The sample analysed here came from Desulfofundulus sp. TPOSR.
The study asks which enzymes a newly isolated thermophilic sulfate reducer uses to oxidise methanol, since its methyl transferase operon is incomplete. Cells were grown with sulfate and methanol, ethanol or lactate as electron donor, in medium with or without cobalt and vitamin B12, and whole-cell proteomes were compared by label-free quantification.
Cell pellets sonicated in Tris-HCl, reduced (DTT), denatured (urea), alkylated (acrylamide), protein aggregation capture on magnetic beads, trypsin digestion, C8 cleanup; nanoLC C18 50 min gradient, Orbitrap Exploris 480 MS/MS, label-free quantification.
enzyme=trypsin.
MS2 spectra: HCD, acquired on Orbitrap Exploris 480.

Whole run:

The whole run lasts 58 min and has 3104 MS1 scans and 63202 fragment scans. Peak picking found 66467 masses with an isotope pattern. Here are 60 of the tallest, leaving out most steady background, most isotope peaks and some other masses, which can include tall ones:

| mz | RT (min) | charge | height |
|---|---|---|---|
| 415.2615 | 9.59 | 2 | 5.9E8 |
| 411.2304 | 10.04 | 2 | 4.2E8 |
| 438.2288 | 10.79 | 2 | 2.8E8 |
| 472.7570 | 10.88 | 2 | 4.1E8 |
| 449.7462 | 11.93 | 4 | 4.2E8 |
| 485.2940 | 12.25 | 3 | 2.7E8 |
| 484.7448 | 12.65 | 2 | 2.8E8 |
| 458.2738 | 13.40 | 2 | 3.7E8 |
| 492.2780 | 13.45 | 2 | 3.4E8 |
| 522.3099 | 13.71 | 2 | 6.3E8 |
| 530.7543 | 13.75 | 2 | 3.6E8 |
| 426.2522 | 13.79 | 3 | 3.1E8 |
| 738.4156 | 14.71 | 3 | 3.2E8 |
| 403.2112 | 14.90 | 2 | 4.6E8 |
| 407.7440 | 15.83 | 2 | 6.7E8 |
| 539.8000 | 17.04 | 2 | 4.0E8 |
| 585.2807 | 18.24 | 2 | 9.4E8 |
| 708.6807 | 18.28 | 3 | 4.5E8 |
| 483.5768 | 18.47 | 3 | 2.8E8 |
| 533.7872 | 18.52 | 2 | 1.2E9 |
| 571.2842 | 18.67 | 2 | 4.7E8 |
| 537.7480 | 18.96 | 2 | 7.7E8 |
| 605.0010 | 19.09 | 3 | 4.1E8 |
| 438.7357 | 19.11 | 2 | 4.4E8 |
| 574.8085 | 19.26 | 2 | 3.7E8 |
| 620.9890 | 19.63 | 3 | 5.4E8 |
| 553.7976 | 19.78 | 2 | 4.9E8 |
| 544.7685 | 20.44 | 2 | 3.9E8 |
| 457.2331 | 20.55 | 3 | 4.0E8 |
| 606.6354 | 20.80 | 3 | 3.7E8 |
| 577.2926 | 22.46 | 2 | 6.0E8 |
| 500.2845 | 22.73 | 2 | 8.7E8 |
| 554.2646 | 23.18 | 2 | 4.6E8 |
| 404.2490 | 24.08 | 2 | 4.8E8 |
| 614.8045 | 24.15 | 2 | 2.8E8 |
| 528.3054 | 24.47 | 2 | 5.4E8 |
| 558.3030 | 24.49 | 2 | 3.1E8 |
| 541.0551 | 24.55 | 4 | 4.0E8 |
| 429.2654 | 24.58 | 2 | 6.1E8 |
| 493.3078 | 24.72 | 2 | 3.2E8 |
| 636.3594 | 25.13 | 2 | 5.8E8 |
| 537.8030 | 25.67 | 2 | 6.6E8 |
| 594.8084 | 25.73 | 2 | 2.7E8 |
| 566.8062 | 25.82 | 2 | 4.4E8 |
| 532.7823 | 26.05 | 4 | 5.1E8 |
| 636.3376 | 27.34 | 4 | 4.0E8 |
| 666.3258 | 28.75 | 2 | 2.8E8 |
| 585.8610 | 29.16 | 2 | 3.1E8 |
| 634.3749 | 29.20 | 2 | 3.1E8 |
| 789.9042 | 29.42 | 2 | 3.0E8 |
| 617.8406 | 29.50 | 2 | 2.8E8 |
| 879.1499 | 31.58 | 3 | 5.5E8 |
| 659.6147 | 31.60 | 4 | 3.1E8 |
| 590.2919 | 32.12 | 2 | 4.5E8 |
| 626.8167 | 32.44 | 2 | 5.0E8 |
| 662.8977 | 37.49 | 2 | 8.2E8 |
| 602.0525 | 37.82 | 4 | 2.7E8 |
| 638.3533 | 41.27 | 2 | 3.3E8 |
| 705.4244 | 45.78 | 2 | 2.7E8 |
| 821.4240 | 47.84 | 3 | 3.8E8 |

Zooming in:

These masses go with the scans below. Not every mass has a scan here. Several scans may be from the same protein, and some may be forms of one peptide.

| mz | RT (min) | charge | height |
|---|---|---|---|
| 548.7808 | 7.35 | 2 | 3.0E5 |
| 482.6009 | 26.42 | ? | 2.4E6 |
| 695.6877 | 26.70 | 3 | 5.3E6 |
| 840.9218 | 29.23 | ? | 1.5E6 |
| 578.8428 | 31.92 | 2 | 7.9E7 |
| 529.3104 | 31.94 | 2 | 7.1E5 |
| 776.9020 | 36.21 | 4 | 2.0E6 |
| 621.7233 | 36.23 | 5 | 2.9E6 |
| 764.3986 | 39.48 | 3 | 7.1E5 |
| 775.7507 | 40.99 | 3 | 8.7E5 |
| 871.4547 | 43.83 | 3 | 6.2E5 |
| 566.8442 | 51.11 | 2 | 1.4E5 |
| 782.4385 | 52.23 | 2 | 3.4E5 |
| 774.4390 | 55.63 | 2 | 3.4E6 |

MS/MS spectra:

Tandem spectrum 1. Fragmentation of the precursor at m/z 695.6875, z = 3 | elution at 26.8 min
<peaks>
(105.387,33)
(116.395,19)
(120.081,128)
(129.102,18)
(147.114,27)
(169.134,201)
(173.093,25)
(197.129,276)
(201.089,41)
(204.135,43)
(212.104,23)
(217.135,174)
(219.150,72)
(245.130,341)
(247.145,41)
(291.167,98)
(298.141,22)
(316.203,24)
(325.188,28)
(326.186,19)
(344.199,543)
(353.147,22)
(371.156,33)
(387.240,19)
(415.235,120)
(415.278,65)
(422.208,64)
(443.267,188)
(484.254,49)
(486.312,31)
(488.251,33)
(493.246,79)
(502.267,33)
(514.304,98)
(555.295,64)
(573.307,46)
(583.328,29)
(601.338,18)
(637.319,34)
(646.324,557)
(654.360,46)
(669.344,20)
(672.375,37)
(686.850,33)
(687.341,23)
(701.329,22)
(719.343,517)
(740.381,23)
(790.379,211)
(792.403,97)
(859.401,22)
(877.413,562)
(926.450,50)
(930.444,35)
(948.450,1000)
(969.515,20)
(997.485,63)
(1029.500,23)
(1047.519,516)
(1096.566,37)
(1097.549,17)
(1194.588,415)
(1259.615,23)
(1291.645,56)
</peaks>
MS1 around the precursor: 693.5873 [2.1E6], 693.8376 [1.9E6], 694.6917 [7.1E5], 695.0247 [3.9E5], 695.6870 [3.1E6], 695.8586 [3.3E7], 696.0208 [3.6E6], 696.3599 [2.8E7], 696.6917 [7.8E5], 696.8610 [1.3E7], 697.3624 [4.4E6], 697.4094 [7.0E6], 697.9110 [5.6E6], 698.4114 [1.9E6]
Best match: AETSIPNLYVAGEASGGVHGR
P(correct): 0.90
Fragment assignments: 669.34 = y7 | 740.38 = y8 | 926.45 = y10 | 997.49 = y11 | 1096.57 = y12 | 1259.62 = y13 | 686.85 = y14++ | 792.40 = y16++ | 201.09 = b2 | 371.16 = b4-H2O | 173.09 = a2
Probably mixed in: VPFVASAPEAMSGK [z=2] - 147.11 = y1 | 197.13 = b2 | 204.14 = y2 | 291.17 = y3 | 344.20 = b3 | 422.21 = y4 | 443.27 = b4 | 493.25 = y5 | 514.30 = b5 | 601.34 = b6 | 672.38 = b7 | 719.34 = y7 | 790.38 = y8 | 877.41 = y9 | 948.45 = y10 | 1047.52 = y11 | 1194.59 = y12 | 1291.65 = y13

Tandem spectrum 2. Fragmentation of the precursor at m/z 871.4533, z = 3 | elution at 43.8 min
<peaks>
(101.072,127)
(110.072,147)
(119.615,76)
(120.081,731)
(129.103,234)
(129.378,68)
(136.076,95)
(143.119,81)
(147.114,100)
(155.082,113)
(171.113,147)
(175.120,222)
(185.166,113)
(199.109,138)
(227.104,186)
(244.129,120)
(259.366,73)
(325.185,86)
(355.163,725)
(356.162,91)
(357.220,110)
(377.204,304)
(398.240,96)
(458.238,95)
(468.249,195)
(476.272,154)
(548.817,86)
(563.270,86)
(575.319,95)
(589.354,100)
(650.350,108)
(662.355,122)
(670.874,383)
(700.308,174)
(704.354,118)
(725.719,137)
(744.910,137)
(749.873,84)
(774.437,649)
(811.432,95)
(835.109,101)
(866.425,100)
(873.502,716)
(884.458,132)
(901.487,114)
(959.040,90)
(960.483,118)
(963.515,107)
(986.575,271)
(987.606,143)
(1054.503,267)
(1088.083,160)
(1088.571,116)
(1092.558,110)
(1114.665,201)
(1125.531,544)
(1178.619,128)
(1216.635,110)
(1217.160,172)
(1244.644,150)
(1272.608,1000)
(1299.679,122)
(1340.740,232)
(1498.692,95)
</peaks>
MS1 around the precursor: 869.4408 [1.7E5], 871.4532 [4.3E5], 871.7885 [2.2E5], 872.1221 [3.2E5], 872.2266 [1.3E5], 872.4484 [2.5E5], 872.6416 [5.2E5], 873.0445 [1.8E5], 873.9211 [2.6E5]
Best match: DATQFHPTGVAFPEQIVGQLVTEK
P(correct): 0.99
Fragment assignments: 147.11 = y1 | 377.20 = y3 | 476.27 = y4 | 589.35 = y5 | 774.44 = y7 | 873.50 = y8 | 986.58 = y9 | 1114.67 = y10 | 1340.74 = y12 | 670.87 = y12++ | 700.31 = b6 | 1054.50 = b10 | 1125.53 = b11 | 563.27 = b11++ | 1272.61 = b12 | 1498.69 = b14 | 129.10 = y1-H2O | 548.82 = y10-H2O++ | 662.36 = y12-NH3++ | 143.12 = internal VA-CO | 171.11 = internal VA | 199.11 = internal PT | 227.10 = internal PE | 355.16 = internal PEQ | 398.24 = internal QIVG | 468.25 = internal PEQI | 101.07 = imm(Q) | 110.07 = imm(H) | 120.08 = imm(F)

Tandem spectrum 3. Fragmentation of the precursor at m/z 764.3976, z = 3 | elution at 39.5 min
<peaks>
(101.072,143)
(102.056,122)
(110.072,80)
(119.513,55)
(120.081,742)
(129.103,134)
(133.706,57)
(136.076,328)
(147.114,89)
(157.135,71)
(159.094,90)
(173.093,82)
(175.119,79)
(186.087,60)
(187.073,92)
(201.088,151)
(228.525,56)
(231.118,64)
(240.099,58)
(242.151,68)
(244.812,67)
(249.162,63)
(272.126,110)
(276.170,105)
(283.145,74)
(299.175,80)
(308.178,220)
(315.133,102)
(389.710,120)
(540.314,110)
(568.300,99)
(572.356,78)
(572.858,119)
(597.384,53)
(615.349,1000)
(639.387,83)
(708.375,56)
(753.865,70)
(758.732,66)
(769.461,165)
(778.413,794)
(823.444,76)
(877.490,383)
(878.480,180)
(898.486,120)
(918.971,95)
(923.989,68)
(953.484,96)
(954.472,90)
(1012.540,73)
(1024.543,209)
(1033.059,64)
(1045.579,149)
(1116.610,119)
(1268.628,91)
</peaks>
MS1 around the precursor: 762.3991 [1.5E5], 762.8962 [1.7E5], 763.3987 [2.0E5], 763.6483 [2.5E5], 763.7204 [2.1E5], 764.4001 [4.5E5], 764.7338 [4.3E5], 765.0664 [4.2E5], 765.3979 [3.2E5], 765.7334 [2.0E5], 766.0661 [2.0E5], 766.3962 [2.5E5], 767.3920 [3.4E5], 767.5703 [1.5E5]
Best match: GLGAQLVNAEGEQFVYPLETR
P(correct): 0.90
Fragment assignments: 175.12 = y1 | 276.17 = y2 | 615.35 = y5 | 308.18 = y5++ | 778.41 = y6 | 389.71 = y6++ | 877.49 = y7 | 1024.54 = y8 | 299.18 = b4 | 540.31 = b6 | 639.39 = b7 | 568.30 = y9-NH3++ | 923.99 = y16-H2O++ | 758.73 = p-NH3+++ | 173.09 = internal AE-CO | 186.09 = internal NA | 187.07 = internal EG | 201.09 = internal AE | 242.15 = internal QL | 315.13 = internal NAE | 101.07 = imm(Q) | 102.06 = imm(E) | 120.08 = imm(F) | 136.08 = imm(Y)

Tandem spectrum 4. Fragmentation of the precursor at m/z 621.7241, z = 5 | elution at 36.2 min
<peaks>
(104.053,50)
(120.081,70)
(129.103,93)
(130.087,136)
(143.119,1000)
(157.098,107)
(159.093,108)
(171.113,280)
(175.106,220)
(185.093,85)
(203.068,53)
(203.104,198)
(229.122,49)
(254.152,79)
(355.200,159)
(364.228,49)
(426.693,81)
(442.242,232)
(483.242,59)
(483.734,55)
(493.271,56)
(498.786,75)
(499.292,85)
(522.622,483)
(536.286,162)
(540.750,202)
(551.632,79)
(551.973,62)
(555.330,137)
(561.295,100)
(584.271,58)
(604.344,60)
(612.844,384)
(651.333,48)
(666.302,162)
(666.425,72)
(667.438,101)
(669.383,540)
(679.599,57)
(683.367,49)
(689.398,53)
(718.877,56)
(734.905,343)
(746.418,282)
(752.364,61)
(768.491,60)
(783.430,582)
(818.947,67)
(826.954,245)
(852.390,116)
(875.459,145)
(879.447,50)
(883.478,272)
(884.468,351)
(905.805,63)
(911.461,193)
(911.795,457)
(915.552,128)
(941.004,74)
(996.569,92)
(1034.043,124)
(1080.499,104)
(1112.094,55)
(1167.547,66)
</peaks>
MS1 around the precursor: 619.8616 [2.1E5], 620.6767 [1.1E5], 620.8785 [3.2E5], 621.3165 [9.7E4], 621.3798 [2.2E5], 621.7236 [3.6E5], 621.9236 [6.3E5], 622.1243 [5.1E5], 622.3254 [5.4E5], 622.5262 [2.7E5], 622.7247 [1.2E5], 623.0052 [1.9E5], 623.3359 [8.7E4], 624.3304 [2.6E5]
Best match: GITTPSGM(+15.99)HGVWLDSPIIDIIHGKGTVER as its M+2 isotope
P(correct): 0.40
Competing matches: GITTPSGMHGVW(+15.99)LDSPIIDIIHGKGTVER as its M+2 isotope, 0.25; GITTPSGMH(+15.99)GVWLDSPIIDIIHGKGTVER as its M+2 isotope, 0.10
Fragment assignments for the first candidate: 561.30 = y5 | 689.40 = y6 | 746.42 = y7 | 883.48 = y8 | 442.24 = y8++ | 996.57 = y9 | 498.79 = y9++ | 555.33 = y10++ | 612.84 = y11++ | 669.38 = y12++ | 171.11 = b2 | 254.15 = b3-H2O | 355.20 = b4-H2O | 143.12 = a2 | 104.05 = imm(M) | 159.09 = imm(W) | 499.29 = y9++ isotope

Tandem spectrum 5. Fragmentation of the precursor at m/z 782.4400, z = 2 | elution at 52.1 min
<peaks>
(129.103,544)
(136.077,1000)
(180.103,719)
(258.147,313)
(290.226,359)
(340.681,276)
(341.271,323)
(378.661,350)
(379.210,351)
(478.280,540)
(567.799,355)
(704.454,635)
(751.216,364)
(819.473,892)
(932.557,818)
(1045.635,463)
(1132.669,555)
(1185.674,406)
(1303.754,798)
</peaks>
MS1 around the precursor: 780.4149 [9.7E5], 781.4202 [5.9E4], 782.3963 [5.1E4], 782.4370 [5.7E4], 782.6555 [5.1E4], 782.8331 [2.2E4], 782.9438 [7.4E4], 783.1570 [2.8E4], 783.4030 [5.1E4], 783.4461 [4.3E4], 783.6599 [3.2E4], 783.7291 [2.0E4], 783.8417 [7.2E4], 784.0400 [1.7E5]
Best match: LM(+15.99)GNSLLDIIVFGR
P(correct): 0.90
Fragment assignments: 379.21 = y3 | 478.28 = y4 | 704.45 = y6 | 819.47 = y7 | 932.56 = y8 | 1045.64 = y9 | 1132.67 = y10 | 1303.75 = y12 | 1185.67 = b11

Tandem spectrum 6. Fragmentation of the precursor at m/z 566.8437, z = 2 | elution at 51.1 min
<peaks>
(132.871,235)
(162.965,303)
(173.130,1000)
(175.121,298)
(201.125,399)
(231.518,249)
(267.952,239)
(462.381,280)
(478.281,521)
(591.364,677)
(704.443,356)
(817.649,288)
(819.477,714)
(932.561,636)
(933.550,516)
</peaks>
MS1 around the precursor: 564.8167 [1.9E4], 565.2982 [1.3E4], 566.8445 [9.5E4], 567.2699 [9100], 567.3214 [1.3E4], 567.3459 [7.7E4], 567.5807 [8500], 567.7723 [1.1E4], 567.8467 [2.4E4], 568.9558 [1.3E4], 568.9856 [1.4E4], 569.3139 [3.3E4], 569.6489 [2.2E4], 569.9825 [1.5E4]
Compared with scan 5, this peptide measures about 431.19 Da lighter. The peaks in common include that scan's y4, y6, y7 and y8.
Best match: SLLDIIVFGR
P(correct): 0.99
Fragment assignments: 175.12 = y1 | 478.28 = y4 | 591.36 = y5 | 704.44 = y6 | 819.48 = y7 | 932.56 = y8 | 201.13 = b2 | 173.13 = a2

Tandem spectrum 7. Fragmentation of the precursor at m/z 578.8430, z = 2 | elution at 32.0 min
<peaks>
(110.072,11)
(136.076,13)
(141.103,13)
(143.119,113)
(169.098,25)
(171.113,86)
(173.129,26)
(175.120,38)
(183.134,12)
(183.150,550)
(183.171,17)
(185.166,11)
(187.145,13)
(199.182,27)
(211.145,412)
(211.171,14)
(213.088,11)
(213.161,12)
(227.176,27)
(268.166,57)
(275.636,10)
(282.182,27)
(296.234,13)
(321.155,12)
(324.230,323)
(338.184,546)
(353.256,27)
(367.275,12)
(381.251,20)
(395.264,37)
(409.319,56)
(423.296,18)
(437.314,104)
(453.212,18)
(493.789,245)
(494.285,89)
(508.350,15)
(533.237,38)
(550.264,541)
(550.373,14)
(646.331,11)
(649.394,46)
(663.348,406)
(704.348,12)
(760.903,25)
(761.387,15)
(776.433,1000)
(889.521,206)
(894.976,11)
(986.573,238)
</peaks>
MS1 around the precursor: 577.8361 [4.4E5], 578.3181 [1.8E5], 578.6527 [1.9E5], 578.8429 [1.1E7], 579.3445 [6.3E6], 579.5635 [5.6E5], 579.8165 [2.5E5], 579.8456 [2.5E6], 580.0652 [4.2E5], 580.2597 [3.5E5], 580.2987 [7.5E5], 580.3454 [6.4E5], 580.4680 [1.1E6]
Best match: VAPILLPDYR
P(correct): 0.99
Fragment assignments: 175.12 = y1 | 338.18 = y2 | 453.21 = y3 | 550.26 = y4 | 663.35 = y5 | 776.43 = y6 | 889.52 = y7 | 986.57 = y8 | 493.79 = y8++ | 171.11 = b2 | 268.17 = b3 | 381.25 = b4 | 321.16 = y2-NH3 | 533.24 = y4-NH3 | 143.12 = a2 | 353.26 = a4 | 141.10 = internal AP-CO | 169.10 = internal AP | 183.15 = internal PI-CO | 199.18 = internal IL-CO | 211.15 = internal PI | 213.09 = internal PD | 227.18 = internal IL | 282.18 = internal API | 324.23 = internal PIL | 395.26 = internal APIL | 437.31 = internal PILL | 649.39 = internal PILLPD | 136.08 = imm(Y)

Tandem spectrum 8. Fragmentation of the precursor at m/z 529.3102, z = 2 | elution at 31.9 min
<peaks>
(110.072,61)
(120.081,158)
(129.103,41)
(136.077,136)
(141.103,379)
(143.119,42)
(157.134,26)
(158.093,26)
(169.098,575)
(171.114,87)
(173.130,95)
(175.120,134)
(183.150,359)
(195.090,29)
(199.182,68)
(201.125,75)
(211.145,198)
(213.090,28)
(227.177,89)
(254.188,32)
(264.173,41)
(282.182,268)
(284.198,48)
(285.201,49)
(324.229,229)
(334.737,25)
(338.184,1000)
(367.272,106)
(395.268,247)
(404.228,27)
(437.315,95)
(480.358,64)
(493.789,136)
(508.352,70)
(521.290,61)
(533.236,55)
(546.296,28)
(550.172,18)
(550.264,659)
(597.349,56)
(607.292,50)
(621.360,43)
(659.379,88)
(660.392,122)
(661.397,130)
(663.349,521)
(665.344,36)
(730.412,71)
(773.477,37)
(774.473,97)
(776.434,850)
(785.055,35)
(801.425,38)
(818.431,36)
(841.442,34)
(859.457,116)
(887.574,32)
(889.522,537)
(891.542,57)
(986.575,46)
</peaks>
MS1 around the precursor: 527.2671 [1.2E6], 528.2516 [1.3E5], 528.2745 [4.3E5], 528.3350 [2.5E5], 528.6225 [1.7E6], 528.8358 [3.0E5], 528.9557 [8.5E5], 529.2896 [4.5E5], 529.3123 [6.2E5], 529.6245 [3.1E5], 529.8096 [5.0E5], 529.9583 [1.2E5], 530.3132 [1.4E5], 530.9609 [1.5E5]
Against scan 7, the neutral mass is about 99.07 Da lighter. The two peak together, so the shorter may have broken off the longer in the ion source. Recurring here: that scan's y1, y2, y4, y5, y6, y7, y8 and y8++. Moved by the same mass: that scan's b3 to 169.10 (b2 here), b4 to 282.18 (b3 here).
Best match: APILLPDYR
P(correct): 0.99
Fragment assignments: 175.12 = y1 | 338.18 = y2 | 550.26 = y4 | 663.35 = y5 | 776.43 = y6 | 889.52 = y7 | 986.58 = y8 | 493.79 = y8++ | 169.10 = b2 | 282.18 = b3 | 395.27 = b4 | 508.35 = b5 | 158.09 = y1-NH3 | 533.24 = y4-NH3 | 264.17 = b3-H2O | 141.10 = a2 | 254.19 = a3 | 367.27 = a4 | 480.36 = a5 | 183.15 = internal PI-CO | 199.18 = internal IL-CO | 211.15 = internal PI | 213.09 = internal PD | 227.18 = internal IL | 324.23 = internal PIL | 437.32 = internal PILL | 136.08 = imm(Y)

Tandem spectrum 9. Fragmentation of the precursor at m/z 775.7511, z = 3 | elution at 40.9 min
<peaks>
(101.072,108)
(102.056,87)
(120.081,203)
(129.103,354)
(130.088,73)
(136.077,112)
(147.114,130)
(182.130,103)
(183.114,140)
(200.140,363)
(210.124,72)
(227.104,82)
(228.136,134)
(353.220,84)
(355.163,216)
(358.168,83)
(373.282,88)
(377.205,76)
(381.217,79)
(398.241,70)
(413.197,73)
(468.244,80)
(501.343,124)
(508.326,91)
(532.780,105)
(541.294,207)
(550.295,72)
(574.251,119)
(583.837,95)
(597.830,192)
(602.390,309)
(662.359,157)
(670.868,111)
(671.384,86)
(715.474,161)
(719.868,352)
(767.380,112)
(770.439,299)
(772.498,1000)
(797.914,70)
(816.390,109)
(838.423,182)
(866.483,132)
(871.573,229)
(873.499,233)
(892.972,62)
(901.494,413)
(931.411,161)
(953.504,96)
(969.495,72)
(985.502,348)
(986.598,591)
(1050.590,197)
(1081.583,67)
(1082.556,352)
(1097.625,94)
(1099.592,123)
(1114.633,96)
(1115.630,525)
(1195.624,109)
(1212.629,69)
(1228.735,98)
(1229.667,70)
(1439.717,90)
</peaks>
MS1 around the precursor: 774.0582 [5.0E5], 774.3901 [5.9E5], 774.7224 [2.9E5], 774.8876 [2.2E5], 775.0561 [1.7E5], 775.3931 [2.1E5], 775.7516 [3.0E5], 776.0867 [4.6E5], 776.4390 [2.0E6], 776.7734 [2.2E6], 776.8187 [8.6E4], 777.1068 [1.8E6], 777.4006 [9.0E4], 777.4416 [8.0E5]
Relative to scan 2, the neutral mass is about 287.11 Da lighter. The peaks in common include that scan's y1, y3, y8 and y12++. Shifted by that mass: that scan's b6 to 413.20 (b3 here), b10 to 767.38 (b7 here), b11 to 838.42 (b8 here), b12 to 985.50 (b9 here).
Best match: QFHPTGVAFPEQIVGQLVTEK
P(correct): 0.99
Fragment assignments: 147.11 = y1 | 377.21 = y3 | 873.50 = y8 | 986.60 = y9 | 1114.63 = y10 | 670.87 = y12++ | 413.20 = b3 | 767.38 = b7 | 838.42 = b8 | 985.50 = b9 | 1082.56 = b10 | 129.10 = y1-H2O | 130.09 = y1-NH3 | 1097.63 = y10-NH3 | 662.36 = y12-NH3++ | 532.78 = b10-H2O++ | 101.07 = a1 | 228.14 = internal GVA | 355.16 = internal PEQ | 398.24 = internal QIVG | 102.06 = imm(E) | 120.08 = imm(F)

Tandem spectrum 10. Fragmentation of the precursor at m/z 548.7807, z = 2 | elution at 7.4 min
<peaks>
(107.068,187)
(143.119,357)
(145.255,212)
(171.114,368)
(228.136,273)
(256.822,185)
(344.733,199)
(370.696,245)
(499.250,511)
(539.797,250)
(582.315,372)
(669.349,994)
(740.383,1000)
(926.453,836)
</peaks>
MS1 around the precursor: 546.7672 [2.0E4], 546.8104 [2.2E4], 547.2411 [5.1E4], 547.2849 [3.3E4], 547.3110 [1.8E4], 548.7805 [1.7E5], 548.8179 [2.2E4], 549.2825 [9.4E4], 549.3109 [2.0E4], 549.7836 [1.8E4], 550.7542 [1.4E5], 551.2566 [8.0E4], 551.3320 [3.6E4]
Compared with scan 1, this peptide measures about 988.49 Da lighter. Shared peaks include that scan's y7, y8 and y10.
Best match: VAGEASGGVHGR
P(correct): 0.99
Fragment assignments: 582.32 = y6 | 669.35 = y7 | 740.38 = y8 | 370.70 = y8++ | 926.45 = y10 | 499.25 = y11++ | 171.11 = b2 | 228.14 = b3 | 143.12 = a2

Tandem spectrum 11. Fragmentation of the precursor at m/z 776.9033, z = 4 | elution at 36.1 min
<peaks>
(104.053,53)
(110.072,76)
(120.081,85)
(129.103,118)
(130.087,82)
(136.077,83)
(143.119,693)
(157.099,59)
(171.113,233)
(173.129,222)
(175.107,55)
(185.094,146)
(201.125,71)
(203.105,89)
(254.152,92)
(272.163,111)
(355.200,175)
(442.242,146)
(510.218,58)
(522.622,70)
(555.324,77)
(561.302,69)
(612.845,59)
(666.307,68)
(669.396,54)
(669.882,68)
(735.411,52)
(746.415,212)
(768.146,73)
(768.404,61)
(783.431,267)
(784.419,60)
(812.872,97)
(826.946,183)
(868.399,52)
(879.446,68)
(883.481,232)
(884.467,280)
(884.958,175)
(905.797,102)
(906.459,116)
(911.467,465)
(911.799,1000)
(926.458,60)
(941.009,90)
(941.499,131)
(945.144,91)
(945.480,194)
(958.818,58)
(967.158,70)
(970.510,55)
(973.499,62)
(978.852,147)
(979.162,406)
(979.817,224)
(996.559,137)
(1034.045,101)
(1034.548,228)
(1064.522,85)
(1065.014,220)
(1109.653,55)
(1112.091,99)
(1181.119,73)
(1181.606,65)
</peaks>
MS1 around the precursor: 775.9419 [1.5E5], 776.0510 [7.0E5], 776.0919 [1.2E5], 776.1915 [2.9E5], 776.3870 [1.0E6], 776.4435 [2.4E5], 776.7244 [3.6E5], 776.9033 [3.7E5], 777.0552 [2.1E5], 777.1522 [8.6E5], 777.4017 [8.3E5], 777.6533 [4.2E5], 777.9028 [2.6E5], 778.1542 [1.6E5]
Best match: GITTPSGM(+15.99)HGVWLDSPIIDIIHGKGTVER as its M+2 isotope
P(correct): 0.40
Competing matches: GITTPSGMHGVW(+15.99)LDSPIIDIIHGKGTVER as its M+2 isotope, 0.30; GITTPSGMH(+15.99)GVWLDSPIIDIIHGKGTVER as its M+2 isotope, 0.10
Fragment assignments for the first candidate: 561.30 = y5 | 746.42 = y7 | 883.48 = y8 | 442.24 = y8++ | 996.56 = y9 | 1109.65 = y10 | 555.32 = y10++ | 612.85 = y11++ | 171.11 = b2 | 272.16 = b3 | 254.15 = b3-H2O | 355.20 = b4-H2O | 143.12 = a2 | 104.05 = imm(M) | 110.07 = imm(H)

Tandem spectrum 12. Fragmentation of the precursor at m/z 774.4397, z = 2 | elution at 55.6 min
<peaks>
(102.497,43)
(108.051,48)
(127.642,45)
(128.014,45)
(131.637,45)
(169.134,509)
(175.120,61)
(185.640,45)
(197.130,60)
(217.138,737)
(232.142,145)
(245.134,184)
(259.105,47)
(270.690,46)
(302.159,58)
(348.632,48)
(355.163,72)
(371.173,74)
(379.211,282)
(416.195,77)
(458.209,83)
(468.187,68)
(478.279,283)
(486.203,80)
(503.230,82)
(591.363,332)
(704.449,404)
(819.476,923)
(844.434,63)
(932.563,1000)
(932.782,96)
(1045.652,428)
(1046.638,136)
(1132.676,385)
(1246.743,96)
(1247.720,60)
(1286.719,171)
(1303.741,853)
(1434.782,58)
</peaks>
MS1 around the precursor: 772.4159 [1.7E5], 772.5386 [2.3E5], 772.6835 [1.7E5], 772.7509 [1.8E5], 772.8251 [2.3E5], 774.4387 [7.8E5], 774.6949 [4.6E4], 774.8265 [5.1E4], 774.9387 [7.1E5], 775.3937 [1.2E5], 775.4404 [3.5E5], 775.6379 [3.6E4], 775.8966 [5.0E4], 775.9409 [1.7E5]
Against scan 5, the neutral mass is about 16.00 Da lighter. The peaks in common include scan 5's y3, y4, y6, y7, y8, y9, y10 and y12.
Best match: LMGNSLLDIIVFGR
P(correct): 0.99
Fragment assignments: 175.12 = y1 | 232.14 = y2 | 379.21 = y3 | 478.28 = y4 | 591.36 = y5 | 704.45 = y6 | 819.48 = y7 | 932.56 = y8 | 1045.65 = y9 | 1132.68 = y10 | 1303.74 = y12 | 1434.78 = y13 | 245.13 = b2 | 416.20 = b4 | 503.23 = b5 | 844.43 = b8 | 1286.72 = y12-NH3 | 486.20 = b5-NH3 | 217.14 = a2 | 259.11 = internal GNS

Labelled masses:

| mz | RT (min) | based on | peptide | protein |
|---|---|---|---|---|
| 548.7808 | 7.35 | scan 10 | VAGEASGGVHGR | Succinate dehydrogenase / fumarate reductase flavoprotein subunit (A0A1M6L904) |
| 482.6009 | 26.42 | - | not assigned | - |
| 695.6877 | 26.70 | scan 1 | AETSIPNLYVAGEASGGVHGR | Succinate dehydrogenase / fumarate reductase flavoprotein subunit (A0A1M6L904) |
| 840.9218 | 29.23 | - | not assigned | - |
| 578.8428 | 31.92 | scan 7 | VAPILLPDYR | Succinate dehydrogenase / fumarate reductase flavoprotein subunit (A0A1M6L904) |
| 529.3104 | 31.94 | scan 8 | APILLPDYR | Succinate dehydrogenase / fumarate reductase flavoprotein subunit (A0A1M6L904) |
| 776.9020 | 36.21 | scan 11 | GITTPSGM(+15.99)HGVWLDSPIIDIIHGKGTVER as its M+2 isotope (only a guess) | Succinate dehydrogenase / fumarate reductase flavoprotein subunit (A0A1M6L904), if the peptide is right |
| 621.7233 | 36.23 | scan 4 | GITTPSGM(+15.99)HGVWLDSPIIDIIHGKGTVER as its M+2 isotope (only a guess) | Succinate dehydrogenase / fumarate reductase flavoprotein subunit (A0A1M6L904), if the peptide is right |
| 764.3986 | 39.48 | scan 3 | GLGAQLVNAEGEQFVYPLETR | Succinate dehydrogenase / fumarate reductase flavoprotein subunit (A0A1M6L904) |
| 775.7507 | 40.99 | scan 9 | QFHPTGVAFPEQIVGQLVTEK | Succinate dehydrogenase / fumarate reductase flavoprotein subunit (A0A1M6L904) |
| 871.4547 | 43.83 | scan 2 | DATQFHPTGVAFPEQIVGQLVTEK | Succinate dehydrogenase / fumarate reductase flavoprotein subunit (A0A1M6L904) |
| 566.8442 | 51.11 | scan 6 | SLLDIIVFGR | Succinate dehydrogenase / fumarate reductase flavoprotein subunit (A0A1M6L904) |
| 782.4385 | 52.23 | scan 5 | LM(+15.99)GNSLLDIIVFGR | Succinate dehydrogenase / fumarate reductase flavoprotein subunit (A0A1M6L904) |
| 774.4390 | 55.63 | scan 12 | LMGNSLLDIIVFGR | Succinate dehydrogenase / fumarate reductase flavoprotein subunit (A0A1M6L904) |

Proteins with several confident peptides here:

- Scans 1, 2, 3, 5, 6, 7, 8, 9, 10 and 12: 9 peptides of Succinate dehydrogenase / fumarate reductase flavoprotein subunit (SAMN02745219_03089, A0A1M6L904, Desulfofundulus thermosubterraneus). These scans cover residues 313-336, 339-359, 444-464, 467-480 and 519-528 of its 533 residues. Scans 4 and 11 may belong here too.